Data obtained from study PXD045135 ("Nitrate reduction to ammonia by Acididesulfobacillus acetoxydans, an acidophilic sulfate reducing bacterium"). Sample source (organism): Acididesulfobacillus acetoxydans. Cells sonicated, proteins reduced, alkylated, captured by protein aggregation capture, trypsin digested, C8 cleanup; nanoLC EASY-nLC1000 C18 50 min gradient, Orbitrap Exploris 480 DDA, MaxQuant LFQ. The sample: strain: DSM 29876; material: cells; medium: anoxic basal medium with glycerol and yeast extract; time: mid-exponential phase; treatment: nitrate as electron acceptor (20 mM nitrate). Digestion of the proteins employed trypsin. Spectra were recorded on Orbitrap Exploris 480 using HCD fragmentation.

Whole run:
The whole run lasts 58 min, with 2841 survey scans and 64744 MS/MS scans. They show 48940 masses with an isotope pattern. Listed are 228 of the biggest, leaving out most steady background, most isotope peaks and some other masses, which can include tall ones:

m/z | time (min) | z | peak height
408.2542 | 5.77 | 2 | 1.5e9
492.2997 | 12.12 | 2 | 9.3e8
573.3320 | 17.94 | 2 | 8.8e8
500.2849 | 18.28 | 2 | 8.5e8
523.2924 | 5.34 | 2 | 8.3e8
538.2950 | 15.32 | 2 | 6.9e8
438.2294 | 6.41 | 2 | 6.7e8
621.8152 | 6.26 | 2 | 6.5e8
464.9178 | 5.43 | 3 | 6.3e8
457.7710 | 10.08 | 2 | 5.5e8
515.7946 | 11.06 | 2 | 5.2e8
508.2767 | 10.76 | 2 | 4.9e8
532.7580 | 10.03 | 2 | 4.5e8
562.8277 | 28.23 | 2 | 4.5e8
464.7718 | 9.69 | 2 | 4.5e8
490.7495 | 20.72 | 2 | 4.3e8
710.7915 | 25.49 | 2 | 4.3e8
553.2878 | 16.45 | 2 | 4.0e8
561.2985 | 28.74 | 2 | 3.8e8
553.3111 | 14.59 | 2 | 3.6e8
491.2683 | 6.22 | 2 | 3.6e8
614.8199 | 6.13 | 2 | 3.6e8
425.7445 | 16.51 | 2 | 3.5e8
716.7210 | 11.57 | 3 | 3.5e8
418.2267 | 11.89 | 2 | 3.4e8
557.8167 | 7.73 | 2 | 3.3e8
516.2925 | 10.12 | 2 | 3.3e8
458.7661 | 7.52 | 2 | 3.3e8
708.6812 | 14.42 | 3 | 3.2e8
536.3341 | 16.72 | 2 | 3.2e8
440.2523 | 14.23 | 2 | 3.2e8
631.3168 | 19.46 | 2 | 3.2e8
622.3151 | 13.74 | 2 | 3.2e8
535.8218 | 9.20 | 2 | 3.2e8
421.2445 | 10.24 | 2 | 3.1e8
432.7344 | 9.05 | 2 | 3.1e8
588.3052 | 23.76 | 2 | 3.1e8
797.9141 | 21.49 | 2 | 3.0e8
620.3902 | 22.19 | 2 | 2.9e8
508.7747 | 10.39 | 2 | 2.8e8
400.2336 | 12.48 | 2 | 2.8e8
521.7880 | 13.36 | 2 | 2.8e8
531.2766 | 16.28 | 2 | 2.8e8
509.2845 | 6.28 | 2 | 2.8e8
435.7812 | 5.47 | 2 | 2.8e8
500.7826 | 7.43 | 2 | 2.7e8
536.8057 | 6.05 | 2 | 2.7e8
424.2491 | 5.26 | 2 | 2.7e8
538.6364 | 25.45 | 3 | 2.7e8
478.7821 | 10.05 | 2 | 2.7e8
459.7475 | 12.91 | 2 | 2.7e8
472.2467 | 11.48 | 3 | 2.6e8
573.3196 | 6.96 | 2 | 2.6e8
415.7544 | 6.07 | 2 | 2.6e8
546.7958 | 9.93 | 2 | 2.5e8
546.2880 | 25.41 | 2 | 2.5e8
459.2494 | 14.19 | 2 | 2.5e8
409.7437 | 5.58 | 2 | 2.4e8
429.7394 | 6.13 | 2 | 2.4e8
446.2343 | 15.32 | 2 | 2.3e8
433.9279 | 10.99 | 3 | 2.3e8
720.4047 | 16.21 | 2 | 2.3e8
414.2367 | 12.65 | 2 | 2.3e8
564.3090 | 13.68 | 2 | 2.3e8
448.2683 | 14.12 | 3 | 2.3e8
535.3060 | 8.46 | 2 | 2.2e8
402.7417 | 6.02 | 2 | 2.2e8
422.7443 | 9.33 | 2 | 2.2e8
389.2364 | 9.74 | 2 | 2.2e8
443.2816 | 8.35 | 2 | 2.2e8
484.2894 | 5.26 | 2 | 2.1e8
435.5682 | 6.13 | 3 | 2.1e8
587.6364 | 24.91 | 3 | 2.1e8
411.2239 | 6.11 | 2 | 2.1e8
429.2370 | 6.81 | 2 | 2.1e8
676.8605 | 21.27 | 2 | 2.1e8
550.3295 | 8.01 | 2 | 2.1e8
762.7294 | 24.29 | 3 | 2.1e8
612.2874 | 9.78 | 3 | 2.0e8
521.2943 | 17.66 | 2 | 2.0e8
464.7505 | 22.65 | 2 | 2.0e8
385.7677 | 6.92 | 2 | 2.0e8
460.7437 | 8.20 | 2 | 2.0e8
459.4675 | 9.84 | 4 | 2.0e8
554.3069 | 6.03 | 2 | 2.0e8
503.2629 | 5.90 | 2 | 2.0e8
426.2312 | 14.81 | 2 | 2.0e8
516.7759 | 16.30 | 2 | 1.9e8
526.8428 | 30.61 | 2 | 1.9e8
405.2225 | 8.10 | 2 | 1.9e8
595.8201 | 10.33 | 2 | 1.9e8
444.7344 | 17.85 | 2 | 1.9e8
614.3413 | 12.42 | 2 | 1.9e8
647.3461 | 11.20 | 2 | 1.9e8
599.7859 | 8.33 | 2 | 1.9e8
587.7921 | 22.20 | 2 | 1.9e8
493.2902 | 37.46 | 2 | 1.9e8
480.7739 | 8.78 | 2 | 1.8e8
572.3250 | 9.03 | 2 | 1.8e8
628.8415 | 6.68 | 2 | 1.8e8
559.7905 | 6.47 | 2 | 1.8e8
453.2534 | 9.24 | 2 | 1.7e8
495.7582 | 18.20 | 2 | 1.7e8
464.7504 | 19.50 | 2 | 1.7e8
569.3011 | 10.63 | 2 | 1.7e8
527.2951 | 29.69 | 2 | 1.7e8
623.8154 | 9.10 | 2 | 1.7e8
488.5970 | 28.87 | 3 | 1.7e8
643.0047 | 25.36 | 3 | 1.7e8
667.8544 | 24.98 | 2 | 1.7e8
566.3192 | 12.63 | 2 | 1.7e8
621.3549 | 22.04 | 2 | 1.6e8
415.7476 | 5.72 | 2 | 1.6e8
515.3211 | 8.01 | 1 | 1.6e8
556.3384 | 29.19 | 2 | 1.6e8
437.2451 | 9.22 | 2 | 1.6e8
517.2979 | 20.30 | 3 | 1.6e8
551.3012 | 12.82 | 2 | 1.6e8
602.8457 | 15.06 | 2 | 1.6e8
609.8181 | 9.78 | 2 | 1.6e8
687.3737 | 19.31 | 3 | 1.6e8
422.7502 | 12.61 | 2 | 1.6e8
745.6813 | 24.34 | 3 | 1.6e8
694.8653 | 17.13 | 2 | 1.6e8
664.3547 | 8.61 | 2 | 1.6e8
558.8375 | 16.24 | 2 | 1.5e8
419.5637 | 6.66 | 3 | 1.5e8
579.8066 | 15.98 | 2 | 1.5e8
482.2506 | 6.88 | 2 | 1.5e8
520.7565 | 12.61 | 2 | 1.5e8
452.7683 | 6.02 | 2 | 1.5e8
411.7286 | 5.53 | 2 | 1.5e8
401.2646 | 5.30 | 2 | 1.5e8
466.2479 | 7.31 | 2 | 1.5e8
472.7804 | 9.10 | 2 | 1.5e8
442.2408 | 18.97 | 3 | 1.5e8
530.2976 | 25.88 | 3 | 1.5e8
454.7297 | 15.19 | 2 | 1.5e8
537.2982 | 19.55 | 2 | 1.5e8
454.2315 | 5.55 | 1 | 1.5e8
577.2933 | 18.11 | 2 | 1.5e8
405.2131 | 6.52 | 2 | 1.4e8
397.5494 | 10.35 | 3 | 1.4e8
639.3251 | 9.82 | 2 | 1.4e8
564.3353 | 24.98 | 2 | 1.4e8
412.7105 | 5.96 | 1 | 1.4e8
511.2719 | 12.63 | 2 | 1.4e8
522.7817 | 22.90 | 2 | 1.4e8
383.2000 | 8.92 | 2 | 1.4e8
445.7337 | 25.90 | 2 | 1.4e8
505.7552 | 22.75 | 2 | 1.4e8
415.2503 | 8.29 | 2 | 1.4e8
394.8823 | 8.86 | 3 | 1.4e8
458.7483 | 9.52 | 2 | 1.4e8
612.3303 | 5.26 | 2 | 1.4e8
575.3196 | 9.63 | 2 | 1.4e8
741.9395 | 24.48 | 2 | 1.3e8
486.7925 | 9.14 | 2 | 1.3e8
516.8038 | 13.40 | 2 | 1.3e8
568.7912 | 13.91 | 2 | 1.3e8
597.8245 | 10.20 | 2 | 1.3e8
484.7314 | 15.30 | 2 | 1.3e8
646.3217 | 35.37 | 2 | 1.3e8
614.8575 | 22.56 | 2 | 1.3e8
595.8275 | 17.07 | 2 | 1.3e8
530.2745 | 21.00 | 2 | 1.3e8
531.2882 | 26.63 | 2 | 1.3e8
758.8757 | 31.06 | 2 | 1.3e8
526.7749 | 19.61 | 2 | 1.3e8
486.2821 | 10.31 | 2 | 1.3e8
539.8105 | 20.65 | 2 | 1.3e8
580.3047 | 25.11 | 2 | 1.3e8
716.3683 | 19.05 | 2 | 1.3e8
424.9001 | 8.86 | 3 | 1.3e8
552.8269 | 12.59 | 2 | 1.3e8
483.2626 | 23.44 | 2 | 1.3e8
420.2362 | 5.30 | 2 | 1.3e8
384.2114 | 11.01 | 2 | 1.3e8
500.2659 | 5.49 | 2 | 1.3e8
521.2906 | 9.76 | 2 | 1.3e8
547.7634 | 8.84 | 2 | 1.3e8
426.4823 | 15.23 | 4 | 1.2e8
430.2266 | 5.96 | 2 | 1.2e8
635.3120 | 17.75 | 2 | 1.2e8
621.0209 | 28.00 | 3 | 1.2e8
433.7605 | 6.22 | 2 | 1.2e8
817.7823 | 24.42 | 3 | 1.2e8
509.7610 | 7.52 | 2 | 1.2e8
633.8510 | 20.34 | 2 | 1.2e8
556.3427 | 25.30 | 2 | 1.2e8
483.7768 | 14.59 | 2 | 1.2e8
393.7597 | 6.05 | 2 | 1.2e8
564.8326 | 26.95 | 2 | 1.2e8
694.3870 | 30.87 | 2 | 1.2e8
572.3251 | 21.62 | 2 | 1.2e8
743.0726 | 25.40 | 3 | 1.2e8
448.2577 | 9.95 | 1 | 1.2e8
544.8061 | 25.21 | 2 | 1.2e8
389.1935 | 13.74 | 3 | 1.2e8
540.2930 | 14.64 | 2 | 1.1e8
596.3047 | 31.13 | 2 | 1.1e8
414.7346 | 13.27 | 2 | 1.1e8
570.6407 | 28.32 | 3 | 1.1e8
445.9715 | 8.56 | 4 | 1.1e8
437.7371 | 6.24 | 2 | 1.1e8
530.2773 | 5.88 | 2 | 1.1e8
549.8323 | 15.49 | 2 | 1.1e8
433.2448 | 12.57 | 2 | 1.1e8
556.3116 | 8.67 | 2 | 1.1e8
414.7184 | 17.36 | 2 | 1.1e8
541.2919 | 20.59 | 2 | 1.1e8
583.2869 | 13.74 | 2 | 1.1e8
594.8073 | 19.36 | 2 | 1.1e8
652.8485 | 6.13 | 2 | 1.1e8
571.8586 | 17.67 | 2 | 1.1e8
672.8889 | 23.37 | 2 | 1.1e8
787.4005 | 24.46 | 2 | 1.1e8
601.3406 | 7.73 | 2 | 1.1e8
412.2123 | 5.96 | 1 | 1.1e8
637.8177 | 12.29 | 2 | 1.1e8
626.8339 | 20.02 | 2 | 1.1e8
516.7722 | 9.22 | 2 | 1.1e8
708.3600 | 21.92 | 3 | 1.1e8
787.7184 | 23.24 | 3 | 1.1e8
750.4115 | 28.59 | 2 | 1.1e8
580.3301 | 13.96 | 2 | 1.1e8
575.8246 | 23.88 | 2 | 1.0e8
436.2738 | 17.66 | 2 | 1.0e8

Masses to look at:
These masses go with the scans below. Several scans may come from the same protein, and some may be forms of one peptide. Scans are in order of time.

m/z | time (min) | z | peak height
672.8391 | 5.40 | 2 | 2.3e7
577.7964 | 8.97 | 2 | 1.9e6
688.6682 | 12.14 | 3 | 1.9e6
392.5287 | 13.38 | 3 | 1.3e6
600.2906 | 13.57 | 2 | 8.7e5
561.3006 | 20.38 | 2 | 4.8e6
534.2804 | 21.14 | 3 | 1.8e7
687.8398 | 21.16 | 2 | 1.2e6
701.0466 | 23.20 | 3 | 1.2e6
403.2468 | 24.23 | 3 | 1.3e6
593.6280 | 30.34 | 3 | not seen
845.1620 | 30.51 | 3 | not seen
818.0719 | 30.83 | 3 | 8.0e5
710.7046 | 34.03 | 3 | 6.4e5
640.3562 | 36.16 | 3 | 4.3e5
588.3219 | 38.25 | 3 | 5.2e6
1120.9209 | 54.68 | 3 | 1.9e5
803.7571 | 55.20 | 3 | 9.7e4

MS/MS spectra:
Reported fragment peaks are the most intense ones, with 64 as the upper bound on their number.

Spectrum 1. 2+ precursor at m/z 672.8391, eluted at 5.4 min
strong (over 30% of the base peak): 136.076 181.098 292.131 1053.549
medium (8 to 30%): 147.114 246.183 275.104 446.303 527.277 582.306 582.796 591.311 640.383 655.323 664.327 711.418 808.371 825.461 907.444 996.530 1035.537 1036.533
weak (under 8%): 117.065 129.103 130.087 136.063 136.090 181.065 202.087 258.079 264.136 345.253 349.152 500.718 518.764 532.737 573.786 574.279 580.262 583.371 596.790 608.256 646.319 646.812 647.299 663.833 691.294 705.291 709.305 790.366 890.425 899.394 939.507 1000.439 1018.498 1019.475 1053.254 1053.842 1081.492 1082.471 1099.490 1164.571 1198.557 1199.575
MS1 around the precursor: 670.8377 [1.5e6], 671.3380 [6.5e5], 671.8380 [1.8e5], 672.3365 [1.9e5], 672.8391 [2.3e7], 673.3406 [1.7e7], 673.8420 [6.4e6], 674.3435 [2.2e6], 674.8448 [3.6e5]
Fragment matches:
147.114 y1 +K
246.183 y2 +V
345.253 y3 +V
446.303 y4 +T
640.383 y6 +GH
711.418 y7 +A
825.461 y8 +N
939.507 y9 +N
996.530 y10 +G
1053.549 y11 +G
527.277 y11^2+
591.311 y12^2+ +Q
292.131 b2 +YQ
349.152 b3 +G
705.291 b7
899.394 b9 +GH
1000.439 b10 +T
500.718 b10^2+
1099.490 b11 +V
1198.557 b12 +V
129.103 y1-H2O
130.087 y1-NH3
1035.537 y11-H2O
1036.533 y11-NH3
518.764 y11-NH3^2+
1164.571 y12-NH3
582.306 y12-H2O^2+
582.796 y12-NH3^2+
275.104 b2-NH3
1081.492 b11-H2O
1082.471 b11-NH3
264.136 a2
663.833 parent-H2O^2+
664.327 parent-NH3^2+
136.076 immonium Y
Assignment: YQGGNNAGHTVVK (prob. 0.99)

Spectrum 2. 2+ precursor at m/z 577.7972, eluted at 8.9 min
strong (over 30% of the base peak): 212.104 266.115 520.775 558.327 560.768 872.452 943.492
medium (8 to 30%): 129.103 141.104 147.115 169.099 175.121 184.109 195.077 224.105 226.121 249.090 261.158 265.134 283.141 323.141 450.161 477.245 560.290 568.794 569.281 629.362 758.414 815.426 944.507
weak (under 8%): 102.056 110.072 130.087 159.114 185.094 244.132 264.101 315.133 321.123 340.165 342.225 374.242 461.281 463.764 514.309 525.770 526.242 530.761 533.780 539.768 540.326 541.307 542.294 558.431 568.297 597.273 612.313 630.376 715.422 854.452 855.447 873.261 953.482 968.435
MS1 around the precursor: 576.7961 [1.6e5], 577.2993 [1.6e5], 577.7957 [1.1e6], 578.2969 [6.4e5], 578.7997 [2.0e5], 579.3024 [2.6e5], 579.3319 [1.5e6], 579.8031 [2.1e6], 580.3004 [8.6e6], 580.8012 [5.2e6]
Fragment matches:
147.115 y1 +K
261.158 y2 +N
374.242 y3 +L
461.281 y4 +S
558.327 y5 +P
629.362 y6 +A
758.414 y7 +E
815.426 y8 +G
872.452 y9 +G
943.492 y10 +A
520.775 y11^2+ +P
212.104 b2 +NP
283.141 b3 +A
340.165 b4 +G
597.273 b7 +GEA
129.103 y1-H2O
130.087 y1-NH3
244.132 y2-NH3
540.326 y5-H2O
541.307 y5-NH3
854.452 y9-H2O
195.077 b2-NH3
265.134 b3-H2O
266.115 b3-NH3
323.141 b4-NH3
184.109 a2
568.794 parent-H2O^2+
569.281 parent-NH3^2+
141.104 internal-PA-CO
169.099 internal-PA
185.094 internal-PS
226.121 internal-PAG
315.133 internal-AGGE
102.056 immonium E
Assignment: NPAGGEAPSLNK (prob. 0.99)

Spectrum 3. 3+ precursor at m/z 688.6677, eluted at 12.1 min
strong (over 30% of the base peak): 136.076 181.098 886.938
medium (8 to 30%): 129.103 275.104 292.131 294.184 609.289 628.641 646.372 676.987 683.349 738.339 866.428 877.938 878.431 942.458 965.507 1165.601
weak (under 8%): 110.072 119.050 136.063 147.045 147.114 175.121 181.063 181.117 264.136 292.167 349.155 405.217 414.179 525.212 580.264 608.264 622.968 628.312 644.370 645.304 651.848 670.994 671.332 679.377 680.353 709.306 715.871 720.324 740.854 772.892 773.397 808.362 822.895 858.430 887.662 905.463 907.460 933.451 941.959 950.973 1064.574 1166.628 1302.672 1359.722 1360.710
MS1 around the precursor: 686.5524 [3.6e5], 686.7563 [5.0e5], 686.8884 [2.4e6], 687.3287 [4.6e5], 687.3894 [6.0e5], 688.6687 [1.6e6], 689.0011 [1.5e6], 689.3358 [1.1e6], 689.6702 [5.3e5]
Relative to scan 1, this peptide measures about 719.32 Da heavier. Shared peaks include scan 1's b2, b3 and y1. Moved by the same mass, divided by the ion's charge: that scan's y2 to 965.507 (y8 here), y3 to 1064.574 (y9 here), y4 to 1165.601 (y10 here), y6 to 1359.722 (y12 here), y11^2+ to 886.938 (y17^2+ here).
Fragment matches:
147.114 y1 +K
294.184 y2 +F
609.289 y5 +GEE
738.339 y6 +E
866.428 y7 +K
965.507 y8 +V
1064.574 y9 +V
1165.601 y10 +T
1302.672 y11 +H
651.848 y11^2+
1359.722 y12 +G
680.353 y12^2+
715.871 y13^2+ +A
772.892 y14^2+ +N
858.430 y16^2+ +GN
886.938 y17^2+ +G
950.973 y18^2+ +Q
292.131 b2 +YQ
349.155 b3 +G
129.103 y1-H2O
405.217 y3-H2O
720.324 y6-H2O
671.332 y12-H2O^2+
877.938 y17-H2O^2+
878.431 y17-NH3^2+
941.959 y18-H2O^2+
942.458 y18-NH3^2+
275.104 b2-NH3
264.136 a2
110.072 immonium H
136.076 immonium Y
773.397 y14^2+ M+1
Assignment: YQGGNNAGHTVVKEGEEFK (prob. 0.99)

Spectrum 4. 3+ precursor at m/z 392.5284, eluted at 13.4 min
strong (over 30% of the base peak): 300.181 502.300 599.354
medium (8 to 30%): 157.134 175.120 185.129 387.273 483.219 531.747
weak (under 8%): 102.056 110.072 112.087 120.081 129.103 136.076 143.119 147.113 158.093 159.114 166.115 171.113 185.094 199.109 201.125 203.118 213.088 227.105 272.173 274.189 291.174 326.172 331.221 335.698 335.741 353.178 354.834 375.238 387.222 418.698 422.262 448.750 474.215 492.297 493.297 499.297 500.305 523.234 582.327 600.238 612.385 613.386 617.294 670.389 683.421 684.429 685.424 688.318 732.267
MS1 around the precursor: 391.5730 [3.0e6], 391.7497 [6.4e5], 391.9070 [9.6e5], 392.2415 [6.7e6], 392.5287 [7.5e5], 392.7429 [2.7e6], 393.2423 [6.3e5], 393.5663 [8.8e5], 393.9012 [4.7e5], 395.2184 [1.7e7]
Fragment matches:
175.120 y1 +R
331.221 y2 +R
166.115 y2^2+
353.178 y6^2+
418.698 y7^2+ +M
483.219 y8^2+ +E
531.747 y9^2+ +P
354.834 y9^3+
158.093 y1-NH3
688.318 y6-NH3
474.215 y8-H2O^2+
523.234 y9-NH3^2+
102.056 immonium E
112.087 immonium R-NH3
Assignment: IPEMAGMDRR (prob. 0.90)
Another precursor seems to contribute: LAPDIVR/2 at m/z 392.24, with b2 185.129, y2 274.189, y3 387.273, y4 502.300, y5 599.354, y6 670.389

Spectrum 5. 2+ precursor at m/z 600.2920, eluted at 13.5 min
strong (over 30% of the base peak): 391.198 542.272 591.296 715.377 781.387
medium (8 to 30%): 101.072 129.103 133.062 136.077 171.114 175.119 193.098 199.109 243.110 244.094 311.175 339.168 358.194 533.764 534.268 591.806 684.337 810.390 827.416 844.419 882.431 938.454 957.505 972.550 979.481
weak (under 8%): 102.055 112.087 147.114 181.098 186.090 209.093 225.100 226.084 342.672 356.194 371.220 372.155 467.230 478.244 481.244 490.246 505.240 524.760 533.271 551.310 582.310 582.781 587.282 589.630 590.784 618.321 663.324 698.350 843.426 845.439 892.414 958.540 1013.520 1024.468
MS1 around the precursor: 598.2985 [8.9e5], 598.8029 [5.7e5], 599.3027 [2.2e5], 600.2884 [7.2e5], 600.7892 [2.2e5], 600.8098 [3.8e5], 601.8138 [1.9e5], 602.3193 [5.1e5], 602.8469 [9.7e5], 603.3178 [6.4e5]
Fragment matches:
175.119 y1 +R
587.282 y5
684.337 y6 +P
342.672 y6^2+
781.387 y7 +P
391.198 y7^2+
882.431 y8 +T
979.481 y9 +P
490.246 y9^2+
481.244 y9-H2O^2+
193.098 a2
102.055 immonium E
112.087 immonium R-NH3
136.077 immonium Y
Assignment: GYPTPPGPEER (prob. 0.99)
Another precursor seems to contribute: QNLEPLSNER/2 at m/z 600.31, with b2 243.110, b3 356.194, y4 505.240, y5 618.321, y6 715.377, y7 844.419, y8 957.505

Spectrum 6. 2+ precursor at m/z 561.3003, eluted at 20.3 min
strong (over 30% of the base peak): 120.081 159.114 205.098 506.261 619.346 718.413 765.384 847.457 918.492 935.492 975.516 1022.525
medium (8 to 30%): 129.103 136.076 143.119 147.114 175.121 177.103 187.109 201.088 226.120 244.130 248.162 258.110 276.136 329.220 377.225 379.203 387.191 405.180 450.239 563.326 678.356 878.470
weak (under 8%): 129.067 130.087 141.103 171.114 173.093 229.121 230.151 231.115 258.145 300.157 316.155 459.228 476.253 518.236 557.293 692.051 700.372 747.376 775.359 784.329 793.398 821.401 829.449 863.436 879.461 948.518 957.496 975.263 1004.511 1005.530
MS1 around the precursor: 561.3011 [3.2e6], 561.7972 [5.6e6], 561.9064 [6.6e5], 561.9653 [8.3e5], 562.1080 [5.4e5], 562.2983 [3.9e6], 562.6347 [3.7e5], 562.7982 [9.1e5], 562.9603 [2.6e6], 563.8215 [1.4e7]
Fragment matches:
147.114 y1 +K
248.162 y2 +T
379.203 y3 +M
450.239 y4 +A
563.326 y5 +L
678.356 y6 +D
765.384 y7 +S
878.470 y8 +I
935.492 y9 +G
1022.525 y10 +S
187.109 b2 +VS
244.130 b3 +G
129.103 y1-H2O
130.087 y1-NH3
230.151 y2-H2O
747.376 y7-H2O
1004.511 y10-H2O
226.120 b3-H2O
159.114 a2
258.145 internal-SGI
300.157 internal-DLA
316.155 internal-ISD
387.191 internal-SDLA
Assignment: VSGISDLAMTK (prob. 0.99)
Another precursor seems to contribute: FGAEVLETTR/2 at m/z 561.80, with y1 175.121, b2 205.098, b3 276.136, b4 405.180, y4 506.261, y5 619.346, y6 718.413, y7 847.457, y8 918.492, y9 975.516

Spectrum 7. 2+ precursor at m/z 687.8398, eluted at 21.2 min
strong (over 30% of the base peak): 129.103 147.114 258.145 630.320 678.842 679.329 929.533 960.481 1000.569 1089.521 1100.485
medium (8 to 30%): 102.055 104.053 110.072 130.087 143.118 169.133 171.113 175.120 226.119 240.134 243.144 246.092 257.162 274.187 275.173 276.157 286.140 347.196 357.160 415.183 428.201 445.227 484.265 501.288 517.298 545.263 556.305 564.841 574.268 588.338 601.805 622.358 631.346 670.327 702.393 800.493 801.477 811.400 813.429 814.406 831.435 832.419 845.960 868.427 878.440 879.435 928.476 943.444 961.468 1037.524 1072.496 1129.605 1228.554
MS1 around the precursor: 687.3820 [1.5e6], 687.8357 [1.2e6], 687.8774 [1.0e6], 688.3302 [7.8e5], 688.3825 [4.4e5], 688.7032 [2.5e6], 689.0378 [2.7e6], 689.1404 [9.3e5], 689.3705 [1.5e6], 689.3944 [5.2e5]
Fragment matches:
147.114 y1 +K
275.173 y2 +Q
631.346 y5 +RAE
702.393 y6 +A
831.435 y7 +E
960.481 y8 +E
1089.521 y9 +E
545.263 y9^2+
601.805 y10^2+ +L
630.320 y11^2+ +G
286.140 b3 +DGL
415.183 b4 +E
1100.485 b10
1228.554 b11 +Q
129.103 y1-H2O
130.087 y1-NH3
257.162 y2-H2O
813.429 y7-H2O
814.406 y7-NH3
943.444 y8-NH3
1072.496 y9-NH3
258.145 a3
102.055 immonium E
Assignment: DGLEEEARAEQK (prob. 0.90)

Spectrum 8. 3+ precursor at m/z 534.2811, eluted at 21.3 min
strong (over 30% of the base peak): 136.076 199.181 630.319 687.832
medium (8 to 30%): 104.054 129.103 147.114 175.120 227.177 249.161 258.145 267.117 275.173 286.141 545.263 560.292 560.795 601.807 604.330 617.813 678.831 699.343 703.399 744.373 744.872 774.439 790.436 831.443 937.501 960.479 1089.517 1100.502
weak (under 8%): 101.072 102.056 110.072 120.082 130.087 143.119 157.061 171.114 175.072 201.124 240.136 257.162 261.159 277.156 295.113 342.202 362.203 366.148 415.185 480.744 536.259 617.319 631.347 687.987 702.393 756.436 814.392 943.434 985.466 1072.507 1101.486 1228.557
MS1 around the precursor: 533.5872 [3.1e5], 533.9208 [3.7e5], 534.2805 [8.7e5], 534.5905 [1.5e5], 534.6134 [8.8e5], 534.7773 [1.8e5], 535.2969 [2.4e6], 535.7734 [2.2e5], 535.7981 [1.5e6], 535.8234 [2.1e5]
Compared with scan 7, this peptide measures about 226.16 Da heavier. Recurring here: scan 7's y2, y6, y7, y8, y9, y9^2+, y10^2+ and y11^2+.
Fragment matches:
147.114 y1 +K
275.173 y2 +Q
702.393 y6
831.443 y7 +E
960.479 y8 +E
480.744 y8^2+
1089.517 y9 +E
545.263 y9^2+
601.807 y10^2+ +L
630.319 y11^2+ +G
687.832 y12^2+ +D
744.373 y13^2+ +L
227.177 b2 +LL
342.202 b3 +D
129.103 y1-H2O
130.087 y1-NH3
257.162 y2-H2O
258.145 y2-NH3
1072.507 y9-NH3
536.259 y9-H2O^2+
678.831 y12-H2O^2+
199.181 a2
143.119 internal-GL-CO
171.114 internal-GL
286.141 internal-LDG
415.185 internal-DGLE
101.072 immonium Q
102.056 immonium E
744.872 y13^2+ M+1
Assignment: LLDGLEEEARAEQK (prob. 0.99)
Another precursor seems to contribute: MYAVIETGGK/2 at m/z 534.78, with y3 261.159, b2 295.113, y4 362.203, b3 366.148, y6 604.330, y7 703.399, y8 774.439, y9 937.501

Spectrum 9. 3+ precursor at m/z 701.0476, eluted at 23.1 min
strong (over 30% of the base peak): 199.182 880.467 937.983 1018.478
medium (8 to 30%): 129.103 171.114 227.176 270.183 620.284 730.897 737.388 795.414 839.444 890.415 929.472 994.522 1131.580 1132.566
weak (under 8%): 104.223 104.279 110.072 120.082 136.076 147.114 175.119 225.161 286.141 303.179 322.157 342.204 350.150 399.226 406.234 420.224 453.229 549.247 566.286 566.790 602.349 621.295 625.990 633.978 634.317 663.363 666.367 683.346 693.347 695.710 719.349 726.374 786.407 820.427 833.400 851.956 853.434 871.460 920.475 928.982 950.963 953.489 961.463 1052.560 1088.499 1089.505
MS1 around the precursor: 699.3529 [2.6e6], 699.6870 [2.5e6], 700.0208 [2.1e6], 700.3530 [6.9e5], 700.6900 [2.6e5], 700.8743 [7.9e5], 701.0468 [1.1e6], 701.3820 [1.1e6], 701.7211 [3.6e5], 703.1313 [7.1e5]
Relative to scan 8, the neutral mass is about 500.30 Da heavier. Shared peaks include scan 8's b2, b3 and y1. Moved by the same mass, divided by the ion's charge: that scan's y8^2+ to 730.897 (y13^2+ here), y9^2+ to 795.414 (y14^2+ here), y10^2+ to 851.956 (y15^2+ here), y11^2+ to 880.467 (y16^2+ here), y12^2+ to 937.983 (y17^2+ here).
Fragment matches:
147.114 y1 +K
406.234 y4 +GTT
666.367 y12^2+
730.897 y13^2+ +E
795.414 y14^2+ +E
851.956 y15^2+ +L
880.467 y16^2+ +G
937.983 y17^2+ +D
994.522 y18^2+ +L
227.176 b2 +LL
342.204 b3 +D
399.226 b4 +G
129.103 y1-H2O
786.407 y14-H2O^2+
871.460 y16-H2O^2+
928.982 y17-H2O^2+
929.472 y17-NH3^2+
719.349 b13-NH3^2+
839.444 b15-H2O^2+
199.182 a2
286.141 internal-LDG
Assignment: LLDGLEEEARAEQKIGTTK (prob. 0.99)
Another precursor seems to contribute: VAVLGAGNVAMDGAR/2 at m/z 700.87, with b2 171.114, y1 175.119, b3 270.183, y3 303.179, y5 549.247, y6 620.284, y8 833.400, y9 890.415, y10 961.463, y11 1018.478

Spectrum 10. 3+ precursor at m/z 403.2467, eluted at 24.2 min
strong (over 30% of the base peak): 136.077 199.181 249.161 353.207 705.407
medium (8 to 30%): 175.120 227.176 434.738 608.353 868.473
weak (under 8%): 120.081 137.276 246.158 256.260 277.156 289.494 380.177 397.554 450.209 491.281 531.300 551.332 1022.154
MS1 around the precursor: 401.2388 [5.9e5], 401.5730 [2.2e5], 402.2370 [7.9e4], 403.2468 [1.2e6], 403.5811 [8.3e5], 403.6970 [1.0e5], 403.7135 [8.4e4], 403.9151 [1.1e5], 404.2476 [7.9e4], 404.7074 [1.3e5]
Fragment matches:
175.120 y1 +R
551.332 y4 +FTK
608.353 y5 +G
705.407 y6 +P
353.207 y6^2+
868.473 y7 +Y
434.738 y7^2+
491.281 y8^2+ +I
227.176 b2 +LL
199.181 a2
249.161 internal-IY-CO
277.156 internal-IY
120.081 immonium F
136.077 immonium Y
Assignment: LLIYPGFTKR (prob. 0.99)

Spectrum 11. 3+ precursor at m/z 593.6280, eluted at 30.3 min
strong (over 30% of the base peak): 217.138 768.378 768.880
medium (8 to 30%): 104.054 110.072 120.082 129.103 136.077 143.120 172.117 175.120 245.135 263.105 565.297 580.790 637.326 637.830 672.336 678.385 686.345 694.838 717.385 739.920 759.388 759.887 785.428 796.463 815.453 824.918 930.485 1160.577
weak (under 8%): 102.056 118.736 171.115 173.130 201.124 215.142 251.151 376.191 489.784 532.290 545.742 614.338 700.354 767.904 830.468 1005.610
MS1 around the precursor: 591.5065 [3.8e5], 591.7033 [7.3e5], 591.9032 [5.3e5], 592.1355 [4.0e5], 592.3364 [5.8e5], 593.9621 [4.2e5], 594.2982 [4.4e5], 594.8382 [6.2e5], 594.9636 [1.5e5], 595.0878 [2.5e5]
Fragment matches: no ion series assigned
Assignment: none found

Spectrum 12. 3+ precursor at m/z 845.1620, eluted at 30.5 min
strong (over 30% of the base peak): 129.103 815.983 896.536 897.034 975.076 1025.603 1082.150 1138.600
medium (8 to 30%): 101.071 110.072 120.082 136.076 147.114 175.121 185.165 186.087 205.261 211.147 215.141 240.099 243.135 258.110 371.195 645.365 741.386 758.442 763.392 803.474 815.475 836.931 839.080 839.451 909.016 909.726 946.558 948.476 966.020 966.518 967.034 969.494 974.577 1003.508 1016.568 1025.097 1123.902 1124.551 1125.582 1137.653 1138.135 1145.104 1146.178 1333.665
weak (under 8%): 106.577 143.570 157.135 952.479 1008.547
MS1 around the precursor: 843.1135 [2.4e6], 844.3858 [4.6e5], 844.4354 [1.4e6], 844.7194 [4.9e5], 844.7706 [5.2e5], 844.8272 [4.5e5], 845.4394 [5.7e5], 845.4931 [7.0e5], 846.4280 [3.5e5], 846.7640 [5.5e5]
Fragment matches:
175.121 y1 +R
897.034 y17^2+
946.558 y18^2+ +V
975.076 y19^2+ +G
1025.603 y20^2+ +T
1082.150 y21^2+ +L
1146.178 y22^2+ +Q
243.135 b2 +IE
371.195 b3 +Q
1016.568 y20-H2O^2+
1137.653 y22-NH3^2+
215.141 a2
101.071 immonium Q
Assignment: IEQLTGVPVTLVAVGPGREQ(+0.98)TIVR (prob. 0.65) or something else (prob. 0.35)

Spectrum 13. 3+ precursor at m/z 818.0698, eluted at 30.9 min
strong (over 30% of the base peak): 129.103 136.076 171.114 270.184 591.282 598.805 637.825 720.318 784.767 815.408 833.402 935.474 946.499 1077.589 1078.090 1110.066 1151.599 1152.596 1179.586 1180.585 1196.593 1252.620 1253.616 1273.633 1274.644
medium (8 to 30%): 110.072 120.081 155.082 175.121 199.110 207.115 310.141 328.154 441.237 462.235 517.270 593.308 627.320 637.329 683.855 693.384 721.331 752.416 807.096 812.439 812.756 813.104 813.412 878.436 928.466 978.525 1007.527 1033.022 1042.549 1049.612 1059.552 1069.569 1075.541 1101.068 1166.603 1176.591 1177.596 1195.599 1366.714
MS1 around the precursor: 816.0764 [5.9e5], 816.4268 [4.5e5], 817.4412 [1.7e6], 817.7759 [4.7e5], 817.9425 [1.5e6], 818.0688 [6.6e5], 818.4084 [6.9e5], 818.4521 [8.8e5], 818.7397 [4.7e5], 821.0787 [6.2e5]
Fragment matches:
175.121 y1 +R
462.235 y4 +TGE
591.282 y5 +E
720.318 y6 +E
833.402 y7 +L
946.499 y8 +L
1075.541 y9 +E
1176.591 y10 +T
1273.633 y11 +P
637.329 y11^2+
593.308 b5
878.436 b8 +VGE
935.474 b9 +G
1179.586 b11 +PF
815.408 y7-H2O
928.466 y8-H2O
1101.068 y20-NH3^2+
207.115 a2
1151.599 a11
310.141 internal-PTE-H2O
328.154 internal-PTE
441.237 internal-PTEL
120.081 immonium F
136.076 immonium Y
637.825 y11^2+ M+1
1152.596 a11 M+1
1177.596 y10 M+1
1180.585 b11 M+1
1274.644 y11 M+1
Assignment: AYTTRVGEGPFPTELLEETGER (prob. 0.90)

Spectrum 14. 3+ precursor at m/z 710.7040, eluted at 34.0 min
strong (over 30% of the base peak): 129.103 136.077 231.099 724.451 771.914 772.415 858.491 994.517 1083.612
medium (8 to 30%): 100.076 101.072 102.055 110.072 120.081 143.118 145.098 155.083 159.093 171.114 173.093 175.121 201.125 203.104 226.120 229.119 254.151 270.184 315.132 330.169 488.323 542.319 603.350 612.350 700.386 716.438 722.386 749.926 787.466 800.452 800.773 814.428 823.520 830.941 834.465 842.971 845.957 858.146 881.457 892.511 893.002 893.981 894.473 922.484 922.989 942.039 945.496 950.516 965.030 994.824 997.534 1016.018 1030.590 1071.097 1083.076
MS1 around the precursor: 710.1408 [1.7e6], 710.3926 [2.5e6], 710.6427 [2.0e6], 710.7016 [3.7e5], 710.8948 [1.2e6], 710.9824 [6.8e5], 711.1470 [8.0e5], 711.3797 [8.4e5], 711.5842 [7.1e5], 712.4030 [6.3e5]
Fragment matches:
175.121 y1 +R
771.914 y13^2+
893.981 y15^2+ +PF
922.484 y16^2+ +G
612.350 y5-H2O
129.103 a2
102.055 immonium E
120.081 immonium F
772.415 y13^2+ M+1
922.989 y16^2+ M+1
Assignment: VGEGPFPTELLEETGERIR via the M+1 peak (prob. 0.60) or something else (prob. 0.40)

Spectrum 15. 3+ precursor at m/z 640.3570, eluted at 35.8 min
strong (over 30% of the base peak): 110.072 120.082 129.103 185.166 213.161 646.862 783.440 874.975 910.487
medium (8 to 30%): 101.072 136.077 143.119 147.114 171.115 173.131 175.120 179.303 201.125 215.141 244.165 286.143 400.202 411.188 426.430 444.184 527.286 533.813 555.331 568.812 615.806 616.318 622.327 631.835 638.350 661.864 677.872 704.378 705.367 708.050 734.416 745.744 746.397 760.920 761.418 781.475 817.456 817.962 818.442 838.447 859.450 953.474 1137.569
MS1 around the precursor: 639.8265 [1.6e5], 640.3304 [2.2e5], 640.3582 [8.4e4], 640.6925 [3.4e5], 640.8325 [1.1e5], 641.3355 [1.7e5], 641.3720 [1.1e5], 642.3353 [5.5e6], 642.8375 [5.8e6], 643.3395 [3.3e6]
Fragment matches:
175.120 y1 +R
533.813 y8^2+
646.862 y10^2+ +PE
704.378 y11^2+ +D
760.920 y12^2+ +L
817.456 y13^2+ +L
874.975 y14^2+ +D
910.487 y15^2+ +A
171.115 b2 +VA
286.143 b3 +D
638.350 y10-NH3^2+
143.119 a2
120.082 immonium F
761.418 y12^2+ M+1
817.962 y13^2+ M+1
Assignment: VADLLDPEEFAFKLRR (prob. 0.99)

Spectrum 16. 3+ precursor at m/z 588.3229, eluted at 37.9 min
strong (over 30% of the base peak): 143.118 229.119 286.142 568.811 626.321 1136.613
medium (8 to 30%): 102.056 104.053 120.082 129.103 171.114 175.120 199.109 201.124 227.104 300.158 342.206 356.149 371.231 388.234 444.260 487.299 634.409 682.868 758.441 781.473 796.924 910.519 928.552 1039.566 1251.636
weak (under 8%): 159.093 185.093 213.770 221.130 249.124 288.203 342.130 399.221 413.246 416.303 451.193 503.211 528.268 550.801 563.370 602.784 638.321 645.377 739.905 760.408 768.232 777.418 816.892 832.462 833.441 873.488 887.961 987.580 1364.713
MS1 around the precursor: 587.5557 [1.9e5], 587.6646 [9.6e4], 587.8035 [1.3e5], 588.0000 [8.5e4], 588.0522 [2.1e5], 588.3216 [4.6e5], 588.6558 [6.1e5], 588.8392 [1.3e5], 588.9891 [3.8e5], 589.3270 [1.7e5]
Compared with scan 15, the neutral mass is about 156.10 Da lighter. Shared peaks include scan 15's b2, b3 and y1. Shifted by that mass, divided by the ion's charge: that scan's y10^2+ to 568.811 (y9^2+ here), y11^2+ to 626.321 (y10^2+ here), y12^2+ to 682.868 (y11^2+ here), y14^2+ to 796.924 (y13^2+ here).
Fragment matches:
175.120 y1 +R
288.203 y2 +L
416.303 y3 +K
563.370 y4 +F
634.409 y5 +A
781.473 y6 +F
910.519 y7 +E
1039.566 y8 +E
1136.613 y9 +P
568.811 y9^2+
1251.636 y10 +D
626.321 y10^2+
1364.713 y11 +L
682.868 y11^2+
796.924 y13^2+ +DL
171.114 b2 +VA
286.142 b3 +D
399.221 b4 +L
143.118 a2
371.231 a4
199.109 internal-PE-CO
201.124 internal-DL-CO
227.104 internal-PE
229.119 internal-DL
300.158 internal-ADL
342.130 internal-DPE
342.206 internal-DLL
356.149 internal-PEE
102.056 immonium E
120.082 immonium F
Assignment: VADLLDPEEFAFKLR (prob. 0.99)

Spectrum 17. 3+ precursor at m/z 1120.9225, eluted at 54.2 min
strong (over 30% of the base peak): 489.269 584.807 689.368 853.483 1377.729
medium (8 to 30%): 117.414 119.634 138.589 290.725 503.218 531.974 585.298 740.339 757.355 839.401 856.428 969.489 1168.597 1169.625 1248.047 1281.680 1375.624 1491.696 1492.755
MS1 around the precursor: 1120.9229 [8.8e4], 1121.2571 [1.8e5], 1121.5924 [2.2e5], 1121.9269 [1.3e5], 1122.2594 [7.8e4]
Fragment matches:
489.269 y5
853.483 y9
1377.729 y14
689.368 y14^2+
757.355 b8
856.428 b9 +V
969.489 b10 +I
1168.597 b12 +QA
1281.680 b13 +I
740.339 b8-NH3
839.401 b9-NH3
Assignment: QANVTDGAVIQAIFAELQNPPSGWPGPLPSGTK (prob. 0.90)

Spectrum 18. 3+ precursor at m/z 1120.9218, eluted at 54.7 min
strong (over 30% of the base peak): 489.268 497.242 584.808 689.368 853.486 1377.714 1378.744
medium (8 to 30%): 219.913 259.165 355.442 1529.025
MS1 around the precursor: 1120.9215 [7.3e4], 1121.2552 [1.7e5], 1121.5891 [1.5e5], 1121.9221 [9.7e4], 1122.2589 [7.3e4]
The same precursor as scan 17. The peaks in common include scan 17's y5, y9, y14 and y14^2+.
Fragment matches:
489.268 y5
853.486 y9
1377.714 y14
689.368 y14^2+
497.242 b5-NH3
Assignment: QANVTDGAVIQAIFAELQNPPSGWPGPLPSGTK (prob. 0.60) or something else (prob. 0.40)

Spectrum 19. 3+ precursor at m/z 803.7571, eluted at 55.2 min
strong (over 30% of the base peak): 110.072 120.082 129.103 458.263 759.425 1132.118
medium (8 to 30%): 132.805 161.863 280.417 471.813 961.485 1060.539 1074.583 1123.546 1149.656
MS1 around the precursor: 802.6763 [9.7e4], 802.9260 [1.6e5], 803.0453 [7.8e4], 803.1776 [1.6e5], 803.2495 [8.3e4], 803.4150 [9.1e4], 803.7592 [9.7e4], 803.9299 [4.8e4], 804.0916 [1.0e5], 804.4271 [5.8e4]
Fragment matches:
458.263 y4
759.425 y7 +TSL
1074.583 y10 +DSL
1123.546 b12
129.103 y1-H2O
Assignment: GGSSGELATIYSIVDSLTSLPDVK (prob. 0.60) or something else (prob. 0.40)

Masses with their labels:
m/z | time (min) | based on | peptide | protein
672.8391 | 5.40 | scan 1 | YQGGNNAGHTVVK | purA
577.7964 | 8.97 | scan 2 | NPAGGEAPSLNK | Elongator protein 3/MiaB/NifB (A0A8S0WDY6)
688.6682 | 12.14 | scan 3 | YQGGNNAGHTVVKEGEEFK | purA
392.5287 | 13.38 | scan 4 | IPEMAGMDRR | Elongator protein 3/MiaB/NifB (A0A8S0WDY6)
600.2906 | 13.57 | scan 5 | GYPTPPGPEER | Elongator protein 3/MiaB/NifB (A0A8S0WDY6)
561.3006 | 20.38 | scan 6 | VSGISDLAMTK | purA
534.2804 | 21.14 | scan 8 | LLDGLEEEARAEQK | purA
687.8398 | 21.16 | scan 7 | DGLEEEARAEQK | purA
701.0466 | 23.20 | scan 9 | LLDGLEEEARAEQKIGTTK | purA
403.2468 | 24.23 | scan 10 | LLIYPGFTKR | Patatin/Phospholipase A2-related protein (A0A8S0XCP9)
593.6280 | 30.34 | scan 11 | unknown | -
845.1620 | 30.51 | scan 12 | IEQLTGVPVTLVAVGPGREQ(+0.98)TIVR (uncertain) | purA, if the peptide is right
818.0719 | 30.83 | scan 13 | AYTTRVGEGPFPTELLEETGER | purA
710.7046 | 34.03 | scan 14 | VGEGPFPTELLEETGERIR via the M+1 peak (uncertain) | purA, if the peptide is right
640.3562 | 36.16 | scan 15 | VADLLDPEEFAFKLRR | purA
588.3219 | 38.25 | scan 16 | VADLLDPEEFAFKLR | purA
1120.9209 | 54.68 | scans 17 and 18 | QANVTDGAVIQAIFAELQNPPSGWPGPLPSGTK | Sporulation and spore germination (A0A8S0Y0U3)
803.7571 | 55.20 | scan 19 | GGSSGELATIYSIVDSLTSLPDVK (uncertain) | Sporulation and spore germination (A0A8S0Y0U3), if the peptide is right

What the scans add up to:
- Scans 1, 3, 6, 7, 8, 9, 13, 15 and 16: 9 peptides of Adenylosuccinate synthetase (purA, A0A8S0WE23). These scans cover residues 33-51, 111-129, 147-162, 267-288 and 320-330 of its 427 residues. Scans 12 and 14 may belong here too.
- Scans 2, 4 and 5: 3 peptides of Elongator protein 3/MiaB/NifB (DEACI_0319, A0A8S0WDY6). These scans cover residues 535-545, 555-566 and 577-586 of its 645 residues.